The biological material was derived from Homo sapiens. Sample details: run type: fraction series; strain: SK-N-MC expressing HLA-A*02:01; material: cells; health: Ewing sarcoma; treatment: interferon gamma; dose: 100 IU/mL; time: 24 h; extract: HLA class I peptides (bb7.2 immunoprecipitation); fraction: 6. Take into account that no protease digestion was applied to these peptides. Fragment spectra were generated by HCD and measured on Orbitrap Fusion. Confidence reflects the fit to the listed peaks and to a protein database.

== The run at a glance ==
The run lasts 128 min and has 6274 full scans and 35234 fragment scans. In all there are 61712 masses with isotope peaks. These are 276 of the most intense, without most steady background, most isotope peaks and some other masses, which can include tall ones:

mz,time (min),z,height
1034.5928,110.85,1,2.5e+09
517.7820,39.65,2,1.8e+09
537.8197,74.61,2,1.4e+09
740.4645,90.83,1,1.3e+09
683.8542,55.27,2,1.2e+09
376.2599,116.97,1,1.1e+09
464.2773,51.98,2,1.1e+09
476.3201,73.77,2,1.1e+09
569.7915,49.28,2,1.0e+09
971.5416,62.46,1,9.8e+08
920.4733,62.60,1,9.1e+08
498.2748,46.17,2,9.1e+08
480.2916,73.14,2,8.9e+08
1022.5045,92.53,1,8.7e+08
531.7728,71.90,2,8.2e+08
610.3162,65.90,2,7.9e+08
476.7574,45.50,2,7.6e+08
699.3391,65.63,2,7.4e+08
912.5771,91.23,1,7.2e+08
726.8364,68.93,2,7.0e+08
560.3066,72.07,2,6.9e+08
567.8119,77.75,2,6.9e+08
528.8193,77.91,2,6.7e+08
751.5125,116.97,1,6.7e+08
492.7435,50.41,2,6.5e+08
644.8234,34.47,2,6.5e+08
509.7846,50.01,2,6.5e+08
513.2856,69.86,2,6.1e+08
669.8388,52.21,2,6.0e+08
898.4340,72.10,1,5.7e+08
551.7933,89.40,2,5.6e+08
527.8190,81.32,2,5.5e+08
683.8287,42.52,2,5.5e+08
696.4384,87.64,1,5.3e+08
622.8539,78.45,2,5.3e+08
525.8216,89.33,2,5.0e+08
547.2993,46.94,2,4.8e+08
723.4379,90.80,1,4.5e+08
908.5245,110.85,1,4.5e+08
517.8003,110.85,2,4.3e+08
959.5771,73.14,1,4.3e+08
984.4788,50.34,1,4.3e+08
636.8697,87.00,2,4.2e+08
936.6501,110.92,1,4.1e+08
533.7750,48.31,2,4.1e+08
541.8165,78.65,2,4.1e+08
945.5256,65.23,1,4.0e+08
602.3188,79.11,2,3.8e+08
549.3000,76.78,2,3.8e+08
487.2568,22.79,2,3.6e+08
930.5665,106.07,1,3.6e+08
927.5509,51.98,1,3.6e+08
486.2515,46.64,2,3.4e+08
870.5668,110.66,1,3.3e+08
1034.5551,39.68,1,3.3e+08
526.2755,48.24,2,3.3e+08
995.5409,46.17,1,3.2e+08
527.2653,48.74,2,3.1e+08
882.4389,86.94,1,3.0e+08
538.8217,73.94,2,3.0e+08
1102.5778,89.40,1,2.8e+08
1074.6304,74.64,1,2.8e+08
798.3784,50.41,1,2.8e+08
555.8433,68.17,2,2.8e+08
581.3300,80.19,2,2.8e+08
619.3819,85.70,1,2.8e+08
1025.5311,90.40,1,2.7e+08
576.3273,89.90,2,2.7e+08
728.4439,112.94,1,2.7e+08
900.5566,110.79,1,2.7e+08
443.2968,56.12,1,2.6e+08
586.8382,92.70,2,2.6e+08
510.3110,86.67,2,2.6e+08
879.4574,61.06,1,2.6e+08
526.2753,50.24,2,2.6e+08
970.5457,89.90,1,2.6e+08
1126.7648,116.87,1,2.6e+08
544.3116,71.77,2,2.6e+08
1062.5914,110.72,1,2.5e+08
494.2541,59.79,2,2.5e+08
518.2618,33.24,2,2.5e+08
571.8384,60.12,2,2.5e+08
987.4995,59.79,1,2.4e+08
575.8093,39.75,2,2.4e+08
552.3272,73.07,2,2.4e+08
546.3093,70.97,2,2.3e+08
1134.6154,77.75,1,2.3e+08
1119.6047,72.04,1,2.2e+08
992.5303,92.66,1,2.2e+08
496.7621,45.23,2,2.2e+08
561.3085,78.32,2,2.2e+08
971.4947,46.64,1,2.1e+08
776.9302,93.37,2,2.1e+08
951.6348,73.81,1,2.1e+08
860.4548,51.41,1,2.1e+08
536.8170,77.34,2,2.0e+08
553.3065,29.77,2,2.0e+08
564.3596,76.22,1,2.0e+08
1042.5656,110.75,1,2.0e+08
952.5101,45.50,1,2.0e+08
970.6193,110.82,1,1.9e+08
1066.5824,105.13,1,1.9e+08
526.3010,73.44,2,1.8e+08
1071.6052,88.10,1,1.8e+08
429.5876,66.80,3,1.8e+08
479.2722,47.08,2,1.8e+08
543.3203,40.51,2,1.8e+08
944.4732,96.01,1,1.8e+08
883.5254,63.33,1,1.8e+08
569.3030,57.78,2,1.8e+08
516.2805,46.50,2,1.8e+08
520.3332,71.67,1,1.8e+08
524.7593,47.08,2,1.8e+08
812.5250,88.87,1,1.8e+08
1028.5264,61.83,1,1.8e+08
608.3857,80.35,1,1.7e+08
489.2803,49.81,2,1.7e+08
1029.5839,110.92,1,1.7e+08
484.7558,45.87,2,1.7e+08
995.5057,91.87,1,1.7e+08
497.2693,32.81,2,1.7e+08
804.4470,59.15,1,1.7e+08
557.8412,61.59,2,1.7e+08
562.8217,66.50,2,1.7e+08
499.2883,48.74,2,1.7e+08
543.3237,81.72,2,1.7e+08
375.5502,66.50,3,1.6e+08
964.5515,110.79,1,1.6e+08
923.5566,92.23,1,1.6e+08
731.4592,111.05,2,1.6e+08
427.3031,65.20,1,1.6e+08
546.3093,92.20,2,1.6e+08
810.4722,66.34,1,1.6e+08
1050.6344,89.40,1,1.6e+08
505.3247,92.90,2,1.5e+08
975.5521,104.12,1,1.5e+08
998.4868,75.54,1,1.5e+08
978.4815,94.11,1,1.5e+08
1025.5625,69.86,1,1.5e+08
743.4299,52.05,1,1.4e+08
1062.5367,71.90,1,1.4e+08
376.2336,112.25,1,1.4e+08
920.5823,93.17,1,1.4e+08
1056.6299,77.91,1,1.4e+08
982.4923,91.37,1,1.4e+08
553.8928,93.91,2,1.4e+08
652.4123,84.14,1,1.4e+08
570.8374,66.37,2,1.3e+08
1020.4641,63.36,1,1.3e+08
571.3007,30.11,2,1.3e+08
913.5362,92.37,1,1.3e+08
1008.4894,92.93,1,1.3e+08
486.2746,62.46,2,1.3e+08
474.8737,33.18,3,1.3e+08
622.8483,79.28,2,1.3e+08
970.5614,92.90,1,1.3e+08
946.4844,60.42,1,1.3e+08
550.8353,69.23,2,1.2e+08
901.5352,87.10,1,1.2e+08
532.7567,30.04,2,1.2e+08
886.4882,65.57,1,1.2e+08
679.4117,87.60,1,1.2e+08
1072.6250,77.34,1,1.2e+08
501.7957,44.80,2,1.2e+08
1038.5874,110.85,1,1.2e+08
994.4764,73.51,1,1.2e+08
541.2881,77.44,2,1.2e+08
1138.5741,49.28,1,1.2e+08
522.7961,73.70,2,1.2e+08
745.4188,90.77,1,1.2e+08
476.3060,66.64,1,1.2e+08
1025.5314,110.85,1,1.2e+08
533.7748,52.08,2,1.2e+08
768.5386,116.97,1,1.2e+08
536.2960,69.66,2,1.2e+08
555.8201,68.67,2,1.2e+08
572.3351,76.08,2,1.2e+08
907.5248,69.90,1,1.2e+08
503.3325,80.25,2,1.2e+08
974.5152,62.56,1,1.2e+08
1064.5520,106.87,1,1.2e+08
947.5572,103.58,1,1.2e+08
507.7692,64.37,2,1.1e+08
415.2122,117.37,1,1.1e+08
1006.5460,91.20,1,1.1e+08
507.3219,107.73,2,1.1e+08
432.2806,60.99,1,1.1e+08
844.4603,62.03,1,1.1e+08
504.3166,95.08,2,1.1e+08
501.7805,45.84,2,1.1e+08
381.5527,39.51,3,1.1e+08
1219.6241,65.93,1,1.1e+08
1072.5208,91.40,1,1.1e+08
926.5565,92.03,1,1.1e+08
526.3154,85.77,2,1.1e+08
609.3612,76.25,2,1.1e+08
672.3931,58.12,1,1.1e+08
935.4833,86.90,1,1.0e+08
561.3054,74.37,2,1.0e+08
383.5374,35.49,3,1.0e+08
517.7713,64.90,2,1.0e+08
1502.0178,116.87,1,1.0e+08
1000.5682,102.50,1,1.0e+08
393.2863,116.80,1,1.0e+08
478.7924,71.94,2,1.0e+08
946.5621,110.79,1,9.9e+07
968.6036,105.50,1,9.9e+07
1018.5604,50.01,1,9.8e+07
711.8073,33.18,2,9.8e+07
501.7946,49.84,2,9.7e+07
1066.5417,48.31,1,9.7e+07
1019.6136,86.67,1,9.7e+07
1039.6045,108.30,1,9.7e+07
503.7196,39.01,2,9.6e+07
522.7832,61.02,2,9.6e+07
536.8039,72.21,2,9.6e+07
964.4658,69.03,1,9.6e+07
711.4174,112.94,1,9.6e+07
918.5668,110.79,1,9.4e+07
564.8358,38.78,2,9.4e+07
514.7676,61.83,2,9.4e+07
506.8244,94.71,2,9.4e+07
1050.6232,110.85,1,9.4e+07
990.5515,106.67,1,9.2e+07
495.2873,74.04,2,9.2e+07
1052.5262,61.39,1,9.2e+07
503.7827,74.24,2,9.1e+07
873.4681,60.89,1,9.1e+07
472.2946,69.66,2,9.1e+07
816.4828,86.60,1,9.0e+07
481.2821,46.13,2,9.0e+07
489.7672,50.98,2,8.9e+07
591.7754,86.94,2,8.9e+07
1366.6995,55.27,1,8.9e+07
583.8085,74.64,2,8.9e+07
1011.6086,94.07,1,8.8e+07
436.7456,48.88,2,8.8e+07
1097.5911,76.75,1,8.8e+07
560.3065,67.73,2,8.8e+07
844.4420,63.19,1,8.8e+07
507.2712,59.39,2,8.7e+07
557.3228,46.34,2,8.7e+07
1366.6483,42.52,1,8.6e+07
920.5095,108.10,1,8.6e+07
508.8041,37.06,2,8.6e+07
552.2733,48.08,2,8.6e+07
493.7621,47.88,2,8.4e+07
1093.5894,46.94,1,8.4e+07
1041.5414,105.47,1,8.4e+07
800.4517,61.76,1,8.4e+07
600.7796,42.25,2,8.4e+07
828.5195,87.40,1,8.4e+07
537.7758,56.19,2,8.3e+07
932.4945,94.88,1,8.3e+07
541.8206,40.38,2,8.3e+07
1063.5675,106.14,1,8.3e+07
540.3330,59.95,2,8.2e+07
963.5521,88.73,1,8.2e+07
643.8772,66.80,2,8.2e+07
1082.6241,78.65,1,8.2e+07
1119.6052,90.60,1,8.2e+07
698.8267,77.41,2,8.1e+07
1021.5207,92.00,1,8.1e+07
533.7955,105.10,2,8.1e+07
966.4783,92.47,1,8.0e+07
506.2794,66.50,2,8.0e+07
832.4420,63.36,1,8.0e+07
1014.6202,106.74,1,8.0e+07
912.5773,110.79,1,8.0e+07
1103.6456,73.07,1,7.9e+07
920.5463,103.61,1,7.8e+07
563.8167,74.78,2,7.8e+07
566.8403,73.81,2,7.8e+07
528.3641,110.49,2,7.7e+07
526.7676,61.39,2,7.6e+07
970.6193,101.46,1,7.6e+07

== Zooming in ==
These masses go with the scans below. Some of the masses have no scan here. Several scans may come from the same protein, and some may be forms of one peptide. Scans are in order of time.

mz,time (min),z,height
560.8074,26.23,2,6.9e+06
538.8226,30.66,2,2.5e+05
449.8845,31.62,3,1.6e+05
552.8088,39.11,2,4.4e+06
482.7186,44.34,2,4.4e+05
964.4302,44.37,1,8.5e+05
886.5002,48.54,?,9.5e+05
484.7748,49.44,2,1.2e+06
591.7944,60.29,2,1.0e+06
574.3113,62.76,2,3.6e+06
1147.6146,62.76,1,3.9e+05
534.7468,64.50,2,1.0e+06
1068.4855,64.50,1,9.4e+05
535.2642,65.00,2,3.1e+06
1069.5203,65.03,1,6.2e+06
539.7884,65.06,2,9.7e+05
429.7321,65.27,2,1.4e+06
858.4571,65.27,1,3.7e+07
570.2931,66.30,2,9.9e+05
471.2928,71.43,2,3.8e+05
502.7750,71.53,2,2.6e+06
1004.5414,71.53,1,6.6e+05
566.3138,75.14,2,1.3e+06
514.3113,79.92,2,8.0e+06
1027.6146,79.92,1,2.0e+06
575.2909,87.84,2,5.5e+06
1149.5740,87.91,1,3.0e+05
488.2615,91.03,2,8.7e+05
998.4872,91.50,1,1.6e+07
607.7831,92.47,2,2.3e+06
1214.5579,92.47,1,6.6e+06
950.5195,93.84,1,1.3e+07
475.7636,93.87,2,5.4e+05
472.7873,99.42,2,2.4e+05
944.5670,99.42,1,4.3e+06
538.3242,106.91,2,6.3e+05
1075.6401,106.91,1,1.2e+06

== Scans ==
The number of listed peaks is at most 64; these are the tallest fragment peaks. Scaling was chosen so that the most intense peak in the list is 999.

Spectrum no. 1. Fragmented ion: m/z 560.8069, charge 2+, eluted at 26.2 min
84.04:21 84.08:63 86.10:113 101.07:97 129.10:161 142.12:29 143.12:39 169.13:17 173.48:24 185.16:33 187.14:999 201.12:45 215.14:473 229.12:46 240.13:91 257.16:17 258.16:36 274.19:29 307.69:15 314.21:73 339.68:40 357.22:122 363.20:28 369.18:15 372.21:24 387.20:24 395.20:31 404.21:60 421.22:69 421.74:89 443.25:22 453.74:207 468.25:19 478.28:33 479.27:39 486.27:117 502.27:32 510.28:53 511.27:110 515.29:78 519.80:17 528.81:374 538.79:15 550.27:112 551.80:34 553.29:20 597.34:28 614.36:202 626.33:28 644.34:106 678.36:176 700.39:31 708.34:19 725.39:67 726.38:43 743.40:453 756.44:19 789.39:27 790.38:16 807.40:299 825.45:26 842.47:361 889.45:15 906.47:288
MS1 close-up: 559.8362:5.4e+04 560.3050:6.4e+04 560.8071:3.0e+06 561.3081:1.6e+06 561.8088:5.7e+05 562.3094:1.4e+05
Putative peptide: TLVEKEM[+15.9949]RV
Confidence: 99%
Annotated peaks:
187.14 → a_2
215.14 → b_2
743.40 → y_6-CH4SO
528.81 → prec-CH4SO²⁺
842.47 → y_7-CH4SO
807.40 → y_6
906.47 → y_7
453.74 → y_7²⁺
614.36 → y_5-CH4SO
678.36 → y_5
357.22 → y_3-CH4SO
486.27 → y_4-CH4SO
86.10 → L/I immonium
550.27 → y_4
421.74 → y_7-CH4SO²⁺
314.21 → b_3
421.22 → y_3
84.08 → K-NH3 immonium
404.21 → y_6²⁺
510.28 → y_8²⁺
229.12 → int VE
201.12 → int VE-CO
339.68 → y_5²⁺
551.80 → prec-H2O²⁺
478.28 → y_8-CH4SO²⁺
502.27 → b_8²⁺
395.20 → y_6-H2O²⁺
700.39 → b_6
274.19 → y_2
789.39 → y_6-H2O
372.21 → y_6-CH4SO²⁺
443.25 → b_4
84.04 → E-H2O immonium
257.16 → y_2-NH3
790.38 → y_6-NH3
307.69 → y_5-CH4SO²⁺
889.45 → y_7-NH3

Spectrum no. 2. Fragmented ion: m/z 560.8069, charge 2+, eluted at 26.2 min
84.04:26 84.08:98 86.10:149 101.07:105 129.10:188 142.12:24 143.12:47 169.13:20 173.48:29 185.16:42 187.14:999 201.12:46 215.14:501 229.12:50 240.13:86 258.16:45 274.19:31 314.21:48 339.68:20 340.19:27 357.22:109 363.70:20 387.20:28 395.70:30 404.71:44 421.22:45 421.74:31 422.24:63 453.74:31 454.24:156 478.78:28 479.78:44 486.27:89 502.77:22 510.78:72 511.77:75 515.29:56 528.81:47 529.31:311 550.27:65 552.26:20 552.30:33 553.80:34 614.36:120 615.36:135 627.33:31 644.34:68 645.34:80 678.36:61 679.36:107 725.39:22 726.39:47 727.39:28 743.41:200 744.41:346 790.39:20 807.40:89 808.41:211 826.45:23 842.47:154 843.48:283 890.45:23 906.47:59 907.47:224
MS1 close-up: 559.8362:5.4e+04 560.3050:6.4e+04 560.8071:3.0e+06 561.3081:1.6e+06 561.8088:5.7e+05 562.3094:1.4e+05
The same precursor as scan 1 and at about the same time. Recurring here: scan 1's y_2, y_3, y_4, y_5, y_5²⁺, y_6, y_7 and y_7²⁺.
Putative peptide: TLVEKEM[+15.9949]RV
Confidence: 99%
Annotated peaks:
187.14 → a_2
215.14 → b_2
743.41 → y_6-CH4SO
842.47 → y_7-CH4SO
86.10 → L/I immonium
614.36 → y_5-CH4SO
357.22 → y_3-CH4SO
84.08 → K-NH3 immonium
486.27 → y_4-CH4SO
807.40 → y_6
550.27 → y_4
678.36 → y_5
906.47 → y_7
314.21 → b_3
528.81 → prec-CH4SO²⁺
421.22 → y_3
421.74 → y_7-CH4SO²⁺
274.19 → y_2
453.74 → y_7²⁺
84.04 → E-H2O immonium
339.68 → y_5²⁺

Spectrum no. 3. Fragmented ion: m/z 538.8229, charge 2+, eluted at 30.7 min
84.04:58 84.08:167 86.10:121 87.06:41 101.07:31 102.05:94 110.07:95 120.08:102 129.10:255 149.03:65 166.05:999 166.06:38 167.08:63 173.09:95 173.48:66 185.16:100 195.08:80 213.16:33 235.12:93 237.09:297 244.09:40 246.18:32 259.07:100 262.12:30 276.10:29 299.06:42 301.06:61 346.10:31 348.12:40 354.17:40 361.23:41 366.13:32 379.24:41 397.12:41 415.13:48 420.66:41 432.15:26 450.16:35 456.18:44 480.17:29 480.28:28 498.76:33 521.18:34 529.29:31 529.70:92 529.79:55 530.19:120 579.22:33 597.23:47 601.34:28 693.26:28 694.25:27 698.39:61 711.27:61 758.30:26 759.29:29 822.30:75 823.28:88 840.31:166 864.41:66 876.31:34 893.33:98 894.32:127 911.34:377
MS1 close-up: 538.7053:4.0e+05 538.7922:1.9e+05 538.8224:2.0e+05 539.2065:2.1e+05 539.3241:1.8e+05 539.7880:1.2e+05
Putative peptide: KLHPHFAKV
Confidence: 90%
Annotated peaks:
84.08 → K-NH3 immonium
86.10 → L/I immonium
120.08 → F immonium
110.07 → H immonium
698.39 → y_6
379.24 → b_3
361.23 → b_3-H2O
246.18 → y_2
480.28 → b_8²⁺
601.34 → y_5

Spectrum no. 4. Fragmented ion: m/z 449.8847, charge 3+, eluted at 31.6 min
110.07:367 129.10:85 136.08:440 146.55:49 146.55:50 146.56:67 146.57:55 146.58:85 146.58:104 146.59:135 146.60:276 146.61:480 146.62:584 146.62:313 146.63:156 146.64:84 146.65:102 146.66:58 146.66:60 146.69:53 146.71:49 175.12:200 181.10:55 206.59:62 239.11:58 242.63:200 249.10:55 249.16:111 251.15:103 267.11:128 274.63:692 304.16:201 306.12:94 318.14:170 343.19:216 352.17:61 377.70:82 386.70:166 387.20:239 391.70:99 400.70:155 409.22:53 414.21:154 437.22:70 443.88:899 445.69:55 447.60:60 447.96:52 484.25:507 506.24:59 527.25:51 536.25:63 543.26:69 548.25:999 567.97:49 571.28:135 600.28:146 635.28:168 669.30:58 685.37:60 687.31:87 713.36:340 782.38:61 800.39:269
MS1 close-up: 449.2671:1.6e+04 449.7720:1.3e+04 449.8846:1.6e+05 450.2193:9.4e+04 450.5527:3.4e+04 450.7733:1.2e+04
Putative peptide: YLHEGLSPM[+15.9949]ER
Confidence: 99%
Annotated peaks:
548.25 → y_4
443.88 → prec-H2O³⁺
274.63 → y_4²⁺
484.25 → y_4-CH4SO
136.08 → Y immonium
110.07 → H immonium
713.36 → b_6
800.39 → b_7
387.20 → y_3-CH4SO
304.16 → y_2
175.12 → y_1
242.63 → y_4-CH4SO²⁺
318.14 → y_5²⁺
635.28 → y_5
400.70 → b_7²⁺
414.21 → b_3
600.28 → b_5
571.28 → y_5-CH4SO
267.11 → int HE
249.16 → a_2
251.15 → int LH
391.70 → b_7-H2O²⁺
437.22 → int LHEG
543.26 → b_4
536.25 → y_9²⁺
782.38 → b_7-H2O
685.37 → a_6
239.11 → int HE-CO
249.10 → int HE-H2O
527.25 → y_9-H2O²⁺

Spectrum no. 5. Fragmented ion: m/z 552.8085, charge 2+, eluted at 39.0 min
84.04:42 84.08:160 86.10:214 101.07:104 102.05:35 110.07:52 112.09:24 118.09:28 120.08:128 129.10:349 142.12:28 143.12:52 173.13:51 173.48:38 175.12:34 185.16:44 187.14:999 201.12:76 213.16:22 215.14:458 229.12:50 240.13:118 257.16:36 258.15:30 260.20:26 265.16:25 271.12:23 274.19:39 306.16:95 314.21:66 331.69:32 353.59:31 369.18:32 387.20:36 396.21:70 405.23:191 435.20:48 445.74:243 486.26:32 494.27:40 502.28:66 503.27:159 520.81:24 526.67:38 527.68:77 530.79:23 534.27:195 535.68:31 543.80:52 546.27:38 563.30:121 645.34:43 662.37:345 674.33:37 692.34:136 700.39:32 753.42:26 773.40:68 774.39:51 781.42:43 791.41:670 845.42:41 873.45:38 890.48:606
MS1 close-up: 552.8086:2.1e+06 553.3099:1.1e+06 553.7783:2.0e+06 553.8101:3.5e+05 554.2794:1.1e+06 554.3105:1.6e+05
Relative to scan 1, this peptide measures about 16.00 Da lighter. Recurring here: that scan's b_2, b_3, b_6 and y_2. Moved by the same mass, divided by the ion's charge: scan 1's b_8²⁺ to 494.27, y_3 to 405.23, y_4 to 534.27, y_5 to 662.37, y_5²⁺ to 331.69.
Putative peptide: TLVEKEMRV
Confidence: 99%
Annotated peaks:
187.14 → a_2
791.41 → y_6
890.48 → y_7
215.14 → b_2
662.37 → y_5
445.74 → y_7²⁺
86.10 → L/I immonium
534.27 → y_4
405.23 → y_3
84.08 → K-NH3 immonium
240.13 → int EK-H2O
201.12 → int VE-CO
396.21 → y_6²⁺
773.40 → y_6-H2O
314.21 → b_3
502.28 → y_8²⁺
543.80 → prec-H2O²⁺
774.39 → y_6-NH3
229.12 → int VE
185.16 → int LV-CO
645.34 → y_5-NH3
84.04 → E-H2O immonium
494.27 → b_8²⁺
274.19 → y_2
873.45 → y_7-NH3
257.16 → y_2-NH3
387.20 → y_6-H2O²⁺
102.05 → E immonium
331.69 → y_5²⁺
486.26 → int VEKE
700.39 → b_6
258.15 → int EK
118.09 → y_1
112.09 → R-NH3 immonium
213.16 → int LV

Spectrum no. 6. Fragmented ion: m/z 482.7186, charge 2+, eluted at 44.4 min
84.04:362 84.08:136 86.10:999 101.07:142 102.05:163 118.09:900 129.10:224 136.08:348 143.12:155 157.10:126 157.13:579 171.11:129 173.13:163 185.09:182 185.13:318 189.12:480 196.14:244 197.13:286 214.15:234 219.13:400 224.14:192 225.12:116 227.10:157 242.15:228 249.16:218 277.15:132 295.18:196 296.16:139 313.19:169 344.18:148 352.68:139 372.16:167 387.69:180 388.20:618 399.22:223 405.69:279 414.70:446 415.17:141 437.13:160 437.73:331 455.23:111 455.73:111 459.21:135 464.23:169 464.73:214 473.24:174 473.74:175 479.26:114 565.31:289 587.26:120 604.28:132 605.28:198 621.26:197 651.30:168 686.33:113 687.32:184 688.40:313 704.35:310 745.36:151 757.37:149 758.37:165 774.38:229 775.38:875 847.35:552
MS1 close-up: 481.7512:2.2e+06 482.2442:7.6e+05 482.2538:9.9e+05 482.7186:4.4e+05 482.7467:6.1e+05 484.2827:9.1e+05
Putative peptide: ALSSM[+15.9949]DPEV
Confidence: 99%
Annotated peaks:
86.10 → L/I immonium
118.09 → y_1
157.13 → a_2
847.35 → b_8
84.04 → E-H2O immonium
185.13 → b_2
621.26 → b_6
102.05 → E immonium
437.13 → int SSM[+15.9949]D
344.18 → y_3
459.21 → y_4

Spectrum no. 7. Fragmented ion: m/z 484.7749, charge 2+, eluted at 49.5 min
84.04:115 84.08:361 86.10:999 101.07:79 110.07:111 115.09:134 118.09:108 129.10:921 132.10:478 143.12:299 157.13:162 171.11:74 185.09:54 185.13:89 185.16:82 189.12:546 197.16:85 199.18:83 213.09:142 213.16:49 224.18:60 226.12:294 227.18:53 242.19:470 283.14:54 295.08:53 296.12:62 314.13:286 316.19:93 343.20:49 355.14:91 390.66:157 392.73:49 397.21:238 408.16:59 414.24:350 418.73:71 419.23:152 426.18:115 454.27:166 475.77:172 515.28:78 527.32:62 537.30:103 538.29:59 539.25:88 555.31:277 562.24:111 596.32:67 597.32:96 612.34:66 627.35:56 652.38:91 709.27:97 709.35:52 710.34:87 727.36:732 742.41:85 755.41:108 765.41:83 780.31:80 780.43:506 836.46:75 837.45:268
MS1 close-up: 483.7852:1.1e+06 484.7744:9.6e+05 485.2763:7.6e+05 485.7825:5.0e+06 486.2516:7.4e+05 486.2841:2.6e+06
Putative peptide: KLPDTPQGL
Confidence: 99%
Annotated peaks:
86.10 → L/I immonium
727.36 → y_7
189.12 → y_2
780.43 → b_7
132.10 → y_1
242.19 → b_2
84.08 → K-NH3 immonium
414.24 → y_4
226.12 → int PQ
314.13 → int PDT
555.31 → b_5
837.45 → b_8
397.21 → y_4-NH3
475.77 → prec-H2O²⁺
454.27 → b_4
419.23 → b_8²⁺
213.09 → int PD
84.04 → Q-NH3 immonium
537.30 → b_5-H2O
539.25 → int PDTPQ
710.34 → y_7-NH3
101.07 → Q immonium
515.28 → y_5
171.11 → y_2-H2O
527.32 → a_5
296.12 → int PDT-H2O
224.18 → b_2-H2O
538.29 → b_5-NH3
283.14 → int PQG
185.09 → int PD-CO
709.35 → y_7-H2O

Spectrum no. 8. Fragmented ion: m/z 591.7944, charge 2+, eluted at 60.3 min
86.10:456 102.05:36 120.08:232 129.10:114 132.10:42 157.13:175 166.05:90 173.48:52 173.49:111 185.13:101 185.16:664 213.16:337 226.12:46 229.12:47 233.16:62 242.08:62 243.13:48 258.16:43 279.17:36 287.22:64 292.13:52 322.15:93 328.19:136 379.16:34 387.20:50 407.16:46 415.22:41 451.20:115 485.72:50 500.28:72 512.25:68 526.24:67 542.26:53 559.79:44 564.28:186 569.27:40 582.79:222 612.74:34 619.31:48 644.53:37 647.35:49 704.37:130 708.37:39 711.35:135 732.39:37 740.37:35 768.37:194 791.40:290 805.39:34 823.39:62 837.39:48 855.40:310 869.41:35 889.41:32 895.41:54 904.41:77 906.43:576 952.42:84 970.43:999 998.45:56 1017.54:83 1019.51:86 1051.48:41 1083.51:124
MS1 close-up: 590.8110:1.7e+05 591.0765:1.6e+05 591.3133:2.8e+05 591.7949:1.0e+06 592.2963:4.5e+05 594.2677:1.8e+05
Putative peptide: VLDSGFLERM[+15.9949]
Confidence: 99%
Annotated peaks:
970.43 → y_8
185.16 → a_2
906.43 → y_8-CH4SO
86.10 → L/I immonium
213.16 → b_2
855.40 → y_7
791.40 → y_7-CH4SO
120.08 → F immonium
582.79 → prec-H2O²⁺
768.37 → y_6
564.28 → y_4
328.19 → b_3
711.35 → y_5
704.37 → y_6-CH4SO
1083.51 → y_9
451.20 → y_3
322.15 → y_2
166.05 → y_1
1019.51 → y_9-CH4SO
952.42 → y_8-H2O
1017.54 → b_9
500.28 → y_4-CH4SO
542.26 → y_9²⁺
292.13 → int SGF
485.72 → y_8²⁺
387.20 → y_3-CH4SO
647.35 → y_5-CH4SO
619.31 → b_6
837.39 → y_7-H2O
243.13 → int LE
229.12 → int LD
407.16 → int DSGF
258.16 → y_2-CH4SO
415.22 → b_4
732.39 → b_7
102.05 → E immonium
Probable co-eluting peptide: ALEEADKM[+15.9949]FL, charge 2, m/z 591.79; its peaks: y_1 132.10, b_2 185.13, y_2 279.17, y_6 740.37, y_7 869.41, b_8 904.41, y_8 998.45, b_9 1051.48

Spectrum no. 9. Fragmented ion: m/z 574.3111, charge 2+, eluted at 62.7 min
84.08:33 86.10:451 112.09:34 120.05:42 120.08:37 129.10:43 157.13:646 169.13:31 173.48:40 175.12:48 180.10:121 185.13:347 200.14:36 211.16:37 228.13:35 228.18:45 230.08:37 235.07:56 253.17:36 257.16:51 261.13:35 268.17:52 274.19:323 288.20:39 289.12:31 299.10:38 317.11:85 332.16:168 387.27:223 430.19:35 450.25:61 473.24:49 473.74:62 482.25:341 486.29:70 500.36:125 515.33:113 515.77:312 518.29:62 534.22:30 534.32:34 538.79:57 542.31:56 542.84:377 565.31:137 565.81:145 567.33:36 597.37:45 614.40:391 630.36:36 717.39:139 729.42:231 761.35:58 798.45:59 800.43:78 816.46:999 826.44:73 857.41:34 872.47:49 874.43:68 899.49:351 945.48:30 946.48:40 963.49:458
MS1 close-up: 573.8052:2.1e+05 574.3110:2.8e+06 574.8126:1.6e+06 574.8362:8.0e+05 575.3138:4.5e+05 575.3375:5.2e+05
Putative peptide: ALM[+15.9949]SDNLLRV
Confidence: 99%
Annotated peaks:
816.46 → y_7
157.13 → a_2
963.49 → y_8
86.10 → L/I immonium
614.40 → y_5
899.49 → y_8-CH4SO
185.13 → b_2
482.25 → y_8²⁺
274.19 → y_2
515.77 → b_9²⁺
729.42 → y_6
387.27 → y_3
332.16 → b_3
565.81 → prec-H2O²⁺ M+1
565.31 → prec-H2O²⁺
500.36 → y_4
317.11 → int SDN
874.43 → b_8
450.25 → y_8-CH4SO²⁺
798.45 → y_7-H2O
761.35 → b_7
538.79 → y_9²⁺
542.31 → prec-CH4SO²⁺
235.07 → int M[+15.9949]S
268.17 → b_3-CH4SO
257.16 → y_2-NH3
473.24 → y_8-H2O²⁺
597.37 → y_5-NH3
299.10 → int SDN-H2O
230.08 → int DN
200.14 → int NL-CO
430.19 → int SDNL
228.13 → int NL
261.13 → int LM[+15.9949]
112.09 → R-NH3 immonium
857.41 → b_8-NH3
945.48 → y_8-H2O
534.22 → b_5

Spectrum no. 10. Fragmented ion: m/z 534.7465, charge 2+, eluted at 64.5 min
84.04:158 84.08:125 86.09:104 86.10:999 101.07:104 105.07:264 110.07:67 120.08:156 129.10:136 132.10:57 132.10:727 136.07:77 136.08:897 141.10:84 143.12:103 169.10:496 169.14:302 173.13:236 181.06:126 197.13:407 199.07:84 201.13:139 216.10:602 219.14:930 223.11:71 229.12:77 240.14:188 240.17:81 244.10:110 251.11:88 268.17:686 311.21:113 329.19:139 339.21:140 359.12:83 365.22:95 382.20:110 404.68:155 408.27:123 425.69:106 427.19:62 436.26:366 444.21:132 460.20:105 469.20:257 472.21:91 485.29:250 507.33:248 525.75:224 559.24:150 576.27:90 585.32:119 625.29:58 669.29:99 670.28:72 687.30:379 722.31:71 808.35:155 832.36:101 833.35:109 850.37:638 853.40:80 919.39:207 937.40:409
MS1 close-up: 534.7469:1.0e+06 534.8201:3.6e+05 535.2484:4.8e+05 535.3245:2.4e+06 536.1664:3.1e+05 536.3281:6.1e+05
Putative peptide: DQDLNTYSL
Confidence: 85%
Other possibilities: anything else (prob. 15%)
Annotated peaks:
86.10 → L/I immonium
219.14 → y_2
136.08 → Y immonium
132.10 → y_1
850.37 → b_7
216.10 → a_2
937.40 → b_8
687.30 → b_6
525.75 → prec-H2O²⁺
919.39 → b_8-H2O
84.04 → Q-NH3 immonium
201.13 → y_2-H2O
329.19 → int LNT
444.21 → a_4
244.10 → b_2
382.20 → y_3
833.35 → b_7-NH3
101.07 → Q immonium
832.36 → b_7-H2O
669.29 → b_6-H2O
472.21 → b_4
251.11 → int YS
359.12 → b_3
229.12 → int DL
670.28 → b_6-NH3
223.11 → int YS-CO

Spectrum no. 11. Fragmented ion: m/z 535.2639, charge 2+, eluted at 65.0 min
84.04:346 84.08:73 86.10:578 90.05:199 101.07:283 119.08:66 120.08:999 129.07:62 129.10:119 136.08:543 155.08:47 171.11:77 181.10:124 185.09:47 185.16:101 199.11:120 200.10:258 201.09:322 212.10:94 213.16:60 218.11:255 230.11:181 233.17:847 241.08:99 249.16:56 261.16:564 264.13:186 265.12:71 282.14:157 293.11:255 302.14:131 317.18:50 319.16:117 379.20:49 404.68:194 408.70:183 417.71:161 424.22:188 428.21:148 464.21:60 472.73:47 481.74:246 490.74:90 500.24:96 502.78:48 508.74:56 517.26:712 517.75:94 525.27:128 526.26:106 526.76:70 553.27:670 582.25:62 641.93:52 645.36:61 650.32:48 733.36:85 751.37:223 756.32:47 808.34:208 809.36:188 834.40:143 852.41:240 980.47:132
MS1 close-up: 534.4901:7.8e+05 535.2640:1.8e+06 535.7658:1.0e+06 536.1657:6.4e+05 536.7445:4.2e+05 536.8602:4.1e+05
Putative peptide: FLYEPTTQA
Confidence: 99%
Annotated peaks:
120.08 → F immonium
233.17 → a_2
517.26 → y_5
553.27 → b_4
86.10 → L/I immonium
261.16 → b_2
136.08 → Y immonium
84.04 → E-H2O immonium
201.09 → y_2-NH3
101.07 → Q immonium
200.10 → y_2-H2O
218.11 → y_2
293.11 → int YE
852.41 → b_7
751.37 → b_6
90.05 → y_1
424.22 → b_3
230.11 → int TQ
428.21 → int PTTQ
834.40 → b_7-H2O
980.47 → b_8
302.14 → y_3-NH3
525.27 → a_4
181.10 → int PT-H2O
199.11 → int PT
319.16 → y_3
526.26 → prec-H2O²⁺
500.24 → y_5-NH3
212.10 → int TQ-H2O
733.36 → b_6-H2O
171.11 → int PT-CO
265.12 → int YE-CO
526.76 → prec-NH3²⁺
650.32 → b_5

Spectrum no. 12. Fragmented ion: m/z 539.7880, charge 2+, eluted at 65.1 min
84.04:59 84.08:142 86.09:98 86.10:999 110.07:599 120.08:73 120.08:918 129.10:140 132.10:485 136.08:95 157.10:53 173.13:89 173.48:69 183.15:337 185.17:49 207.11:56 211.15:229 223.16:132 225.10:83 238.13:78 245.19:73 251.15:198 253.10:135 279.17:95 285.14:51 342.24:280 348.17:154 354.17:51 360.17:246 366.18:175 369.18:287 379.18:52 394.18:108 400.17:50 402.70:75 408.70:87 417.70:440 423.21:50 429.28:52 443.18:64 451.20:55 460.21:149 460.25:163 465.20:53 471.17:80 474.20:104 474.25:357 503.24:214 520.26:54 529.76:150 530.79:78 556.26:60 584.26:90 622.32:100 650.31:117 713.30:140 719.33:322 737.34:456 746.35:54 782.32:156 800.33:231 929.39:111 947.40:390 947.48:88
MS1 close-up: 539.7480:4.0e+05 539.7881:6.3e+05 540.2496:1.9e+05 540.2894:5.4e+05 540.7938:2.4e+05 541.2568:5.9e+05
Putative peptide: HLDHFSPLI
Confidence: 99%
Annotated peaks:
86.10 → L/I immonium
120.08 → F immonium
110.07 → H immonium
132.10 → y_1
737.34 → b_6
417.70 → b_7²⁺
474.25 → b_8²⁺
183.15 → int PL-CO
719.33 → b_6-H2O
369.18 → b_6²⁺
342.24 → y_3
360.17 → b_6-H2O²⁺
211.15 → int PL
503.24 → b_4
251.15 → b_2
366.18 → b_3
348.17 → b_3-H2O
253.10 → int DH
223.16 → a_2
650.31 → b_5
622.32 → a_5
947.48 → b_8
408.70 → b_7-H2O²⁺
225.10 → int DH-CO
530.79 → prec-H2O²⁺
245.19 → y_2
429.28 → y_4
285.14 → int HF
400.17 → int DHF

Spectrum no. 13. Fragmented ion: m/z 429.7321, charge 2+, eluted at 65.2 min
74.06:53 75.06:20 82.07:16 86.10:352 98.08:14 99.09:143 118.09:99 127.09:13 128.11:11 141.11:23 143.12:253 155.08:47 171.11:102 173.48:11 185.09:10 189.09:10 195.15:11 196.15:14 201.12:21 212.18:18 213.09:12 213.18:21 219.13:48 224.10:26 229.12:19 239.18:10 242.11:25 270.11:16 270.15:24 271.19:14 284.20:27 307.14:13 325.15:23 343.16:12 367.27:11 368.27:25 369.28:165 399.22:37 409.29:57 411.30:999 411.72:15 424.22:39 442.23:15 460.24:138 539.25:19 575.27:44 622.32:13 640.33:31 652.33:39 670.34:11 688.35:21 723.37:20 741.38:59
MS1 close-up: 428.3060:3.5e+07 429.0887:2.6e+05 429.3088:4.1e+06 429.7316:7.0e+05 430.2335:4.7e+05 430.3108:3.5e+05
Putative peptide: GIIDPGSTV
Confidence: 99%
Annotated peaks:
86.10 → L/I immonium
143.12 → a_2
460.24 → y_5
171.11 → b_2
118.09 → y_1
741.38 → b_8
74.06 → T immonium
219.13 → y_2
575.27 → y_6
399.22 → b_4
640.33 → b_7
284.20 → b_3
224.10 → int PGS-H2O
242.11 → int PGS
201.12 → y_2-H2O
688.35 → y_7
723.37 → b_8-H2O
270.11 → int DPG
442.23 → y_5-H2O
622.32 → b_7-H2O
343.16 → int PGST
670.34 → y_7-H2O

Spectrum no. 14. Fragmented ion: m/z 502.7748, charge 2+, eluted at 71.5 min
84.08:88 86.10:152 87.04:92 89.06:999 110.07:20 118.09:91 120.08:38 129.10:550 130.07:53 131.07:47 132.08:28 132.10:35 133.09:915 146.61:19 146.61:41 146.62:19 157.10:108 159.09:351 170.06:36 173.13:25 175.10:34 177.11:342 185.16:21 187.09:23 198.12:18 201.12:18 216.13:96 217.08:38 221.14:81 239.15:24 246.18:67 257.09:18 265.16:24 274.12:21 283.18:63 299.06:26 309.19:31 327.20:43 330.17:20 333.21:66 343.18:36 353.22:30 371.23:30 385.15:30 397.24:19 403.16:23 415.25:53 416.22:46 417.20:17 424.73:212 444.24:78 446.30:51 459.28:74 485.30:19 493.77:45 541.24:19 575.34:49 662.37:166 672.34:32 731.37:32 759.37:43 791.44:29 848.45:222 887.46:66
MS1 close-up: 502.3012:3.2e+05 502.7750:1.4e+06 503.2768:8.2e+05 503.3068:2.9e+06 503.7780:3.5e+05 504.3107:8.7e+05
Putative peptide: GVWSELSKV
Confidence: 99%
Annotated peaks:
129.10 → a_2
159.09 → W immonium
848.45 → y_7
424.73 → y_7²⁺
662.37 → y_6
86.10 → L/I immonium
157.10 → b_2
118.09 → y_1
84.08 → K-NH3 immonium
444.24 → b_8²⁺
246.18 → y_2
333.21 → y_3
887.46 → b_8
446.30 → y_4
575.34 → y_5
416.22 → y_7-NH3²⁺
493.77 → prec-H2O²⁺
759.37 → b_7
343.18 → b_3
731.37 → a_7
672.34 → b_6
385.15 → int WSE-H2O
403.16 → int WSE
330.17 → int SEL
541.24 → b_5-H2O
417.20 → int SELS

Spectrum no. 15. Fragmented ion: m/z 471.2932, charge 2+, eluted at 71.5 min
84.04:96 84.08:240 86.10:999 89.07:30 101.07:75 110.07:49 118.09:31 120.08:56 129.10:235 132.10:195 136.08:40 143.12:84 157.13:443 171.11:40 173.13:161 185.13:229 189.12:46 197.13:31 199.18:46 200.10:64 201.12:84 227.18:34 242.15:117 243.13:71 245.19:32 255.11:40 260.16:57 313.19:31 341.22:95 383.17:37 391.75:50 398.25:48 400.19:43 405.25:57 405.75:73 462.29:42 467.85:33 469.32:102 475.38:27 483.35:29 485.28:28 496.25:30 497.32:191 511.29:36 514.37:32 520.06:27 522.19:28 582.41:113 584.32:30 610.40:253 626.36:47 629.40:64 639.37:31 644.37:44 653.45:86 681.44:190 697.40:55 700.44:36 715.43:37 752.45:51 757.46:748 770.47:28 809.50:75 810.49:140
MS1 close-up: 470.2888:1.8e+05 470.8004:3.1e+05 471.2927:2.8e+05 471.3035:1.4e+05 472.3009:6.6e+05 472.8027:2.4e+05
Putative peptide: ALGADRLLL
Confidence: 99%
Annotated peaks:
86.10 → L/I immonium
757.46 → y_7
157.13 → a_2
185.13 → b_2
132.10 → y_1
242.15 → b_3
143.12 → int LG-CO
405.75 → b_8²⁺
629.40 → y_5
697.40 → b_7
400.19 → int GADR
462.29 → prec-H2O²⁺
171.11 → int LG
700.44 → y_6
227.18 → y_2-H2O
514.37 → y_4
245.19 → y_2
313.19 → b_4
584.32 → b_6

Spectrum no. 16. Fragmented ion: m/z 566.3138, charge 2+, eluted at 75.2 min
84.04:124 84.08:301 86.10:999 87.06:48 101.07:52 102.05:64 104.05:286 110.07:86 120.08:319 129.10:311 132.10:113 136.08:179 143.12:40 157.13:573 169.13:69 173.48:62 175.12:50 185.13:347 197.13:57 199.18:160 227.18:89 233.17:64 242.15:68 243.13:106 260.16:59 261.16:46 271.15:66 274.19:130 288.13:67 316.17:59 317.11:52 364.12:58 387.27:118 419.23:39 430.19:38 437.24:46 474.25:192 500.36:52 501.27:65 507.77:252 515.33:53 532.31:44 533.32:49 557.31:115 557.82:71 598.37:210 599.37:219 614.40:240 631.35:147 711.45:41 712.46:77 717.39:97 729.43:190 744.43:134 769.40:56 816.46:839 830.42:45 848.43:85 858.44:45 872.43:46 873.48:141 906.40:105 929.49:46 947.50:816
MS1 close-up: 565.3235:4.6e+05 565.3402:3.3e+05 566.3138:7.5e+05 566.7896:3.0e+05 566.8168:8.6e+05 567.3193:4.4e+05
Compared with scan 9, this peptide measures about 15.99 Da lighter. Shared peaks include that scan's b_2, y_2, y_3, y_4, y_5, y_6 and y_7. Moved by the same mass, divided by the ion's charge: scan 9's b_3 to 316.17, b_8 to 858.44, b_9²⁺ to 507.77, y_8 to 947.50, y_8²⁺ to 474.25.
Putative peptide: ALMSDNLLRV
Confidence: 99%
Annotated peaks:
86.10 → L/I immonium
816.46 → y_7
947.50 → y_8
157.13 → a_2
185.13 → b_2
104.05 → M immonium
507.77 → b_9²⁺
614.40 → y_5
474.25 → y_8²⁺
729.43 → y_6
199.18 → int LL-CO
274.19 → y_2
387.27 → y_3
557.31 → prec-H2O²⁺
227.18 → int LL
316.17 → b_3
317.11 → int SDN
500.36 → y_4
87.06 → N immonium
929.49 → y_8-H2O
858.44 → b_8
430.19 → int SDNL

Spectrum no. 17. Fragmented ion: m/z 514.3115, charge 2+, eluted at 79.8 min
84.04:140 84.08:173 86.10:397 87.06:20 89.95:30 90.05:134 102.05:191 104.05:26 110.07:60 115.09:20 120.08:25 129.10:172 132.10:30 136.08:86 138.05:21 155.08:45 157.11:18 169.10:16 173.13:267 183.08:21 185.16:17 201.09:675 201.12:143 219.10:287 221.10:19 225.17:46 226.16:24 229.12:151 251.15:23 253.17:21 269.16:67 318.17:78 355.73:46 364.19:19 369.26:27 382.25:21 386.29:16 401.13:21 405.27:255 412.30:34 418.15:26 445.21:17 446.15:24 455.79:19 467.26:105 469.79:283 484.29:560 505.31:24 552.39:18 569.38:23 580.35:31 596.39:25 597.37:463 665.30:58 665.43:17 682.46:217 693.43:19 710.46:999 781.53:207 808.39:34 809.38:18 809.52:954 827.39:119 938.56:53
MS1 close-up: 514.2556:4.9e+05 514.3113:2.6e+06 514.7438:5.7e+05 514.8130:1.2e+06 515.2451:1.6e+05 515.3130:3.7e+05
Putative peptide: RIVDLLVEA
Confidence: 99%
Annotated peaks:
710.46 → b_6
809.52 → b_7
201.09 → y_2-H2O
484.29 → b_4
597.37 → b_5
86.10 → L/I immonium
219.10 → y_2
469.79 → b_8²⁺
405.27 → b_7²⁺
682.46 → a_6
781.53 → a_7
102.05 → E immonium
229.12 → int DL
201.12 → int DL-CO
84.04 → E-H2O immonium
90.05 → y_1
467.26 → b_4-NH3
318.17 → y_3
938.56 → b_8
355.73 → b_6²⁺
580.35 → b_5-NH3
369.26 → b_3
505.31 → prec-H2O²⁺
569.38 → a_5
253.17 → b_2-NH3
693.43 → b_6-NH3

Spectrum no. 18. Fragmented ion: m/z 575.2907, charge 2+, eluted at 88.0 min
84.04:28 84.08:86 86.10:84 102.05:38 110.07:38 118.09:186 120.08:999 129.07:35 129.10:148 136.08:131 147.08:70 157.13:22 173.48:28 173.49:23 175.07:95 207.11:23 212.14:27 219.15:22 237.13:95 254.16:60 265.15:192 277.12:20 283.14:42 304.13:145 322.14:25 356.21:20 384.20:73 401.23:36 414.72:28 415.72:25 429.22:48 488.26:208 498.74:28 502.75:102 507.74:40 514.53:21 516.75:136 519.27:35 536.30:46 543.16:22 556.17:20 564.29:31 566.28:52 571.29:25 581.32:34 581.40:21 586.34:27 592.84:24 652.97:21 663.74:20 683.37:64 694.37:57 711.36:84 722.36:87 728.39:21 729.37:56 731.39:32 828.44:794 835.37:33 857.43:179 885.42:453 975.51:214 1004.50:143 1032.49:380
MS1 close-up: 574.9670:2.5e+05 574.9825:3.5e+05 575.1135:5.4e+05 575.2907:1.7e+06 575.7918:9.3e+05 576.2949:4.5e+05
Putative peptide: SSFPRFYFV
Confidence: 99%
Annotated peaks:
120.08 → F immonium
828.44 → y_6
885.42 → b_7
1032.49 → b_8
975.51 → y_7
488.26 → y_7²⁺
265.15 → y_2
118.09 → y_1
857.43 → a_7
304.13 → b_3-H2O
1004.50 → a_8
516.75 → b_8²⁺
136.08 → Y immonium
175.07 → b_2
722.36 → b_6
711.36 → int PRFYF
147.08 → a_2
254.16 → int PR
694.37 → a_6
566.28 → prec-H2O²⁺
507.74 → b_8-H2O²⁺
401.23 → int FPR
731.39 → y_5
564.29 → int PRFY
414.72 → y_6²⁺
322.14 → b_3

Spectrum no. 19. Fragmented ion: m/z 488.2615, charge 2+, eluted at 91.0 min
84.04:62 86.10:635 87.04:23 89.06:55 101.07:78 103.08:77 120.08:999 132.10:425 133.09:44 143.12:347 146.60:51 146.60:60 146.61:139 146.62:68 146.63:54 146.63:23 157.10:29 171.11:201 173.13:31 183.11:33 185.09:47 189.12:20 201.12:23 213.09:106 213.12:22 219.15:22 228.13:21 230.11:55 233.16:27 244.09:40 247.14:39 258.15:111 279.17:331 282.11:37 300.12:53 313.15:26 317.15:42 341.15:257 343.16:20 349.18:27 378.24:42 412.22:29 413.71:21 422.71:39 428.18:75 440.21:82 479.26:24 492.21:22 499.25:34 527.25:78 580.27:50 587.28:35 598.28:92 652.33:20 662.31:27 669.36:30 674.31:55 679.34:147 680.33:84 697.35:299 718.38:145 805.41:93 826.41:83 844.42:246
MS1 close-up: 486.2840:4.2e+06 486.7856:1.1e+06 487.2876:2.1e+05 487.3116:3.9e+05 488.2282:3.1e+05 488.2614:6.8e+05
Putative peptide: GLGDPGSLFL
Confidence: 99%
Annotated peaks:
120.08 → F immonium
86.10 → L/I immonium
132.10 → y_1
143.12 → a_2
279.17 → y_2
697.35 → b_8
844.42 → b_9
171.11 → b_2
679.34 → b_8-H2O
258.15 → int GSL
213.09 → int DP
805.41 → y_8
826.41 → b_9-H2O
440.21 → b_5
185.09 → int DP-CO
183.11 → int SL-H2O
173.13 → int SL-CO
669.36 → a_8
412.22 → a_5
479.26 → prec-H2O²⁺
201.12 → int SL
228.13 → b_3
343.16 → b_4

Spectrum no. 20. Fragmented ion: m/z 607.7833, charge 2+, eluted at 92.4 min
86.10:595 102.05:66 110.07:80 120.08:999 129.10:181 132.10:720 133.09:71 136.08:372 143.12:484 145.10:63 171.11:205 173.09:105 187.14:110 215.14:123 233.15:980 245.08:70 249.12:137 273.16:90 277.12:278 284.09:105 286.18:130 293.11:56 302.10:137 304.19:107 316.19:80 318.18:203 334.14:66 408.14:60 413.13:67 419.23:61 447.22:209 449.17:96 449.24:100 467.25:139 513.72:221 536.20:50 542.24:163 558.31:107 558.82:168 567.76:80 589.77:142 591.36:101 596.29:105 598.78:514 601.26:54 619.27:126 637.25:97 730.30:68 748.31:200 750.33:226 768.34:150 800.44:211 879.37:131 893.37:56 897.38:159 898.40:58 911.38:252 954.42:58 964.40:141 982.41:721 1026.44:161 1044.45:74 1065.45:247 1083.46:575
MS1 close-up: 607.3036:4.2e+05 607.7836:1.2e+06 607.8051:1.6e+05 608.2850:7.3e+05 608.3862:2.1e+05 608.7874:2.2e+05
Putative peptide: GLFEGDEYATL
Confidence: 99%
Annotated peaks:
120.08 → F immonium
233.15 → y_2
982.41 → b_9
132.10 → y_1
86.10 → L/I immonium
1083.46 → b_10
598.78 → prec-H2O²⁺
143.12 → a_2
136.08 → Y immonium
277.12 → int FE
911.38 → b_8
1065.45 → b_10-H2O
750.33 → y_7-H2O
447.22 → b_4
171.11 → b_2
318.18 → b_3
748.31 → b_7
1026.44 → y_9-H2O
897.38 → y_8
768.34 → y_7
964.40 → b_9-H2O
467.25 → y_4
302.10 → int EGD
249.12 → int FE-CO
879.37 → y_8-H2O
286.18 → y_3-H2O
619.27 → b_6
215.14 → y_2-H2O
304.19 → y_3
173.09 → int AT
284.09 → int EGD-H2O
596.29 → y_5
449.24 → y_4-H2O
449.17 → int FEGD
1044.45 → y_9
245.08 → int DE
730.30 → b_7-H2O
102.05 → E immonium
334.14 → int FEG
145.10 → int AT-CO
419.23 → a_4
408.14 → int DEY
954.42 → a_9
893.37 → b_8-H2O
293.11 → int EY
601.26 → b_6-H2O

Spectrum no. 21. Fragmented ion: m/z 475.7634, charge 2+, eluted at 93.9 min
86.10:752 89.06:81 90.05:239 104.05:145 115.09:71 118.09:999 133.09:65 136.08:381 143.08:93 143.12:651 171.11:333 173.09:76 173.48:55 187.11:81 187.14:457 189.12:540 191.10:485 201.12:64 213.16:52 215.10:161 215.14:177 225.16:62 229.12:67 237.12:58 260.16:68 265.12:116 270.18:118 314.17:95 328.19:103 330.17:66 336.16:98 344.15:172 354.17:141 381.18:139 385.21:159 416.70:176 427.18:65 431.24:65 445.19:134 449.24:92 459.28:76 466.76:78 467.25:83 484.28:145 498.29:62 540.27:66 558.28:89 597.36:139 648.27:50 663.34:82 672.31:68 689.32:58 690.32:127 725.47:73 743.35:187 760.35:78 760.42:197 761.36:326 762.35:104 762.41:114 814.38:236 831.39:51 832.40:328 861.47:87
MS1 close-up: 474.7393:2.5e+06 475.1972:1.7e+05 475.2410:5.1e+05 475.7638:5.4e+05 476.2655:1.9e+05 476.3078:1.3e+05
Putative peptide: GLVDVLYTA
Confidence: 99%
Annotated peaks:
86.10 → L/I immonium
143.12 → a_2
191.10 → y_2
136.08 → Y immonium
171.11 → b_2
90.05 → y_1
760.42 → b_7
215.10 → int VD
385.21 → b_4
484.28 → b_5
354.17 → y_3
597.36 → b_6
270.18 → b_3
265.12 → int YT
762.41 → y_7-H2O
328.19 → int LVD
336.16 → y_3-H2O
314.17 → int VDV
449.24 → y_4-H2O
861.47 → b_8
467.25 → y_4
663.34 → y_6-H2O
187.11 → int VD-CO
466.76 → prec-H2O²⁺
173.09 → y_2-H2O
237.12 → int YT-CO
213.16 → int LV
Probable co-eluting peptide: TLDDIMAAV, charge 2, m/z 474.74; its peaks: y_1 118.09, y_2 189.12, b_2 215.14, y_3 260.16, b_3 330.17, b_4 445.19, b_5 558.28, b_6 689.32, b_7 760.35, b_8 831.39

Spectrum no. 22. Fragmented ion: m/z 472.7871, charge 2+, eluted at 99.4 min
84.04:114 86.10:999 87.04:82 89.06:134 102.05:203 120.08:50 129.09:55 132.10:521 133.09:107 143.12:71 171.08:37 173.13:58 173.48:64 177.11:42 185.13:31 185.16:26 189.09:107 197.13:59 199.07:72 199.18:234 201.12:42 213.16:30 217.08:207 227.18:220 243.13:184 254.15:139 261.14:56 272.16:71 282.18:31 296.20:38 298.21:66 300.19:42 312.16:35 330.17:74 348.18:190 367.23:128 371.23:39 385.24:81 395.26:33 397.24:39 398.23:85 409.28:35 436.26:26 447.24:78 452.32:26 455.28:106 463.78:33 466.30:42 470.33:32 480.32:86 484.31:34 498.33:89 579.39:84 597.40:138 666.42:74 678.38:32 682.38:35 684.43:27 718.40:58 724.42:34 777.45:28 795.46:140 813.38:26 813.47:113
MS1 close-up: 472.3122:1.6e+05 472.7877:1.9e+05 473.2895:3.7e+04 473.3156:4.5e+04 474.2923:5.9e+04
Putative peptide: LLASIVSEL
Confidence: 99%
Annotated peaks:
86.10 → L/I immonium
132.10 → y_1
199.18 → a_2
227.18 → b_2
217.08 → int SE
102.05 → E immonium
348.18 → y_3
243.13 → y_2-H2O
795.46 → b_8-H2O
254.15 → int LAS-H2O
597.40 → b_6
367.23 → b_4-H2O
84.04 → E-H2O immonium
813.47 → b_8
189.09 → int SE-CO
498.33 → b_5
480.32 → b_5-H2O
579.39 → b_6-H2O
385.24 → b_4
447.24 → y_4
330.17 → y_3-H2O
666.42 → b_7-H2O
199.07 → int SE-H2O
272.16 → int LAS
298.21 → b_3
718.40 → y_7
173.13 → int SI-CO
261.14 → y_2
201.12 → int SI
300.19 → int SIV
371.23 → int ASIV
463.78 → prec-H2O²⁺
470.33 → a_5
282.18 → int SIV-H2O
185.13 → int LA
213.16 → int IV
684.43 → b_7
185.16 → int IV-CO

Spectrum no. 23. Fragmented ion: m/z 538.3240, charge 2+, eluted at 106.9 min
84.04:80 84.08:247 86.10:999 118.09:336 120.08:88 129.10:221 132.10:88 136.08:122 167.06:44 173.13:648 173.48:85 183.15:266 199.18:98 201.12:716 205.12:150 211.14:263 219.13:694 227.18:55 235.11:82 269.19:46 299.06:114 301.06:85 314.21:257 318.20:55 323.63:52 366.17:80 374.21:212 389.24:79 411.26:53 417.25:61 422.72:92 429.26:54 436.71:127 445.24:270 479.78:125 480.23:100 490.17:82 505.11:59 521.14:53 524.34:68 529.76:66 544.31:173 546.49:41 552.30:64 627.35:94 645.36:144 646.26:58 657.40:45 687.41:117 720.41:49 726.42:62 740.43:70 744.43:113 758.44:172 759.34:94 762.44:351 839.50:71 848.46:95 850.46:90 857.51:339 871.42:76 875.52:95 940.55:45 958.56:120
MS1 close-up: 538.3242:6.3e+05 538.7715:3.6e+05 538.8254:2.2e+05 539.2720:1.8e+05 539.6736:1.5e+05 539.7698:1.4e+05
Putative peptide: SLLPIYAVTV
Confidence: 99%
Annotated peaks:
86.10 → L/I immonium
201.12 → b_2
219.13 → y_2
173.13 → a_2
762.44 → y_7
857.51 → b_8
118.09 → y_1
445.24 → int PIYA
183.15 → int LP-CO
211.14 → int LP
314.21 → b_3
374.21 → int PIY
544.31 → int PIYAV
758.44 → b_7
645.36 → int PIYAVT
136.08 → Y immonium
958.56 → b_9
687.41 → b_6
744.43 → y_7-H2O
199.18 → int LL-CO
875.52 → y_8
235.11 → int YA
389.24 → y_4
839.50 → b_8-H2O
740.43 → b_7-H2O
524.34 → b_5
552.30 → y_5
318.20 → y_3
227.18 → int LL
411.26 → b_4
940.55 → b_9-H2O

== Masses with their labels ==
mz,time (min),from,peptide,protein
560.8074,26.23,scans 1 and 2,TLVEKEM[+15.9949]RV,DYNC1H1
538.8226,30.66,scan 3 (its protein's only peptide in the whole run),KLHPHFAKV,HK2 (rests on one peptide)
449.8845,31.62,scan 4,YLHEGLSPM[+15.9949]ER,SNRNP200
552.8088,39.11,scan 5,TLVEKEMRV,DYNC1H1
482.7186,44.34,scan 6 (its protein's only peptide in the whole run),ALSSM[+15.9949]DPEV,GON4L (rests on one peptide)
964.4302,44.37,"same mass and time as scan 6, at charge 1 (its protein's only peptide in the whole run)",ALSSM[+15.9949]DPEV,GON4L (rests on one peptide)
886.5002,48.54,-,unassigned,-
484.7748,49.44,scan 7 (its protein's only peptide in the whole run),KLPDTPQGL,ENG (rests on one peptide)
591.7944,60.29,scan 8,VLDSGFLERM[+15.9949],DYNC1H1
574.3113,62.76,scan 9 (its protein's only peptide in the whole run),ALM[+15.9949]SDNLLRV,KLHDC7B (rests on one peptide)
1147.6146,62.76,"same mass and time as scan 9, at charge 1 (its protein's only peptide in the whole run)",ALM[+15.9949]SDNLLRV,KLHDC7B (rests on one peptide)
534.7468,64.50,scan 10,DQDLNTYSL,-
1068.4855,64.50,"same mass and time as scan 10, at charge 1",DQDLNTYSL,-
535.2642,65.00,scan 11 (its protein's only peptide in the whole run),FLYEPTTQA,NSD1 (rests on one peptide)
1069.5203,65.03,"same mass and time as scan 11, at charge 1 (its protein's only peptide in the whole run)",FLYEPTTQA,NSD1 (rests on one peptide)
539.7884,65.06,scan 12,HLDHFSPLI,OTUD1
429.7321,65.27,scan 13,GIIDPGSTV,VAPA
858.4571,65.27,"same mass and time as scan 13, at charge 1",GIIDPGSTV,VAPA
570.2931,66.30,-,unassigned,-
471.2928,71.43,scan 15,ALGADRLLL,OTUD1
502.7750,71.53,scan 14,GVWSELSKV,DYNC1H1
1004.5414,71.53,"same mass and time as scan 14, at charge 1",GVWSELSKV,DYNC1H1
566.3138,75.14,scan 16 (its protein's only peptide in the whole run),ALMSDNLLRV,KLHDC7B (rests on one peptide)
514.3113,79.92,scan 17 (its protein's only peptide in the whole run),RIVDLLVEA,ENGASE (rests on one peptide)
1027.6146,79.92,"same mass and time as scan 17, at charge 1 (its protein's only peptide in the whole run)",RIVDLLVEA,ENGASE (rests on one peptide)
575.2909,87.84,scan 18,SSFPRFYFV,DYNC1H1
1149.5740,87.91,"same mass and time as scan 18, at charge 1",SSFPRFYFV,DYNC1H1
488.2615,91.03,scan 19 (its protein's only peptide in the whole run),GLGDPGSLFL,CELSR2 (rests on one peptide)
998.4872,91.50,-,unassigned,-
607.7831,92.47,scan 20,GLFEGDEYATL,DYNC1H1
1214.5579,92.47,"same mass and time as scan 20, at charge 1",GLFEGDEYATL,DYNC1H1
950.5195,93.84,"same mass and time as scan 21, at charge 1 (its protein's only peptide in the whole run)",GLVDVLYTA,GARRE1 (rests on one peptide)
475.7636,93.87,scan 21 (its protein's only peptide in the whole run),GLVDVLYTA,GARRE1 (rests on one peptide)
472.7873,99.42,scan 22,LLASIVSEL,MYCBP2
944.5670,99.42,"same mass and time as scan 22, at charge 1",LLASIVSEL,MYCBP2
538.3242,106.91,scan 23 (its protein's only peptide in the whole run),SLLPIYAVTV,APH1A (rests on one peptide)
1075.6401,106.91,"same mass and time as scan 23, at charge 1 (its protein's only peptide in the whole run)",SLLPIYAVTV,APH1A (rests on one peptide)

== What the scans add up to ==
- Scans 1, 2, 5, 8, 14, 18 and 20: 5 peptides of Cytoplasmic dynein 1 heavy chain 1 (DYNC1H1, Q14204). These scans cover residues 1331-1339, 1624-1632, 1703-1711, 2999-3008 and 3019-3029 of its 4646 residues.
- Scans 12 and 15: 2 peptides of OTU domain-containing protein 1 (OTUD1, Q5VV17). These scans cover residues 118-126 and 350-358 of its 481 residues.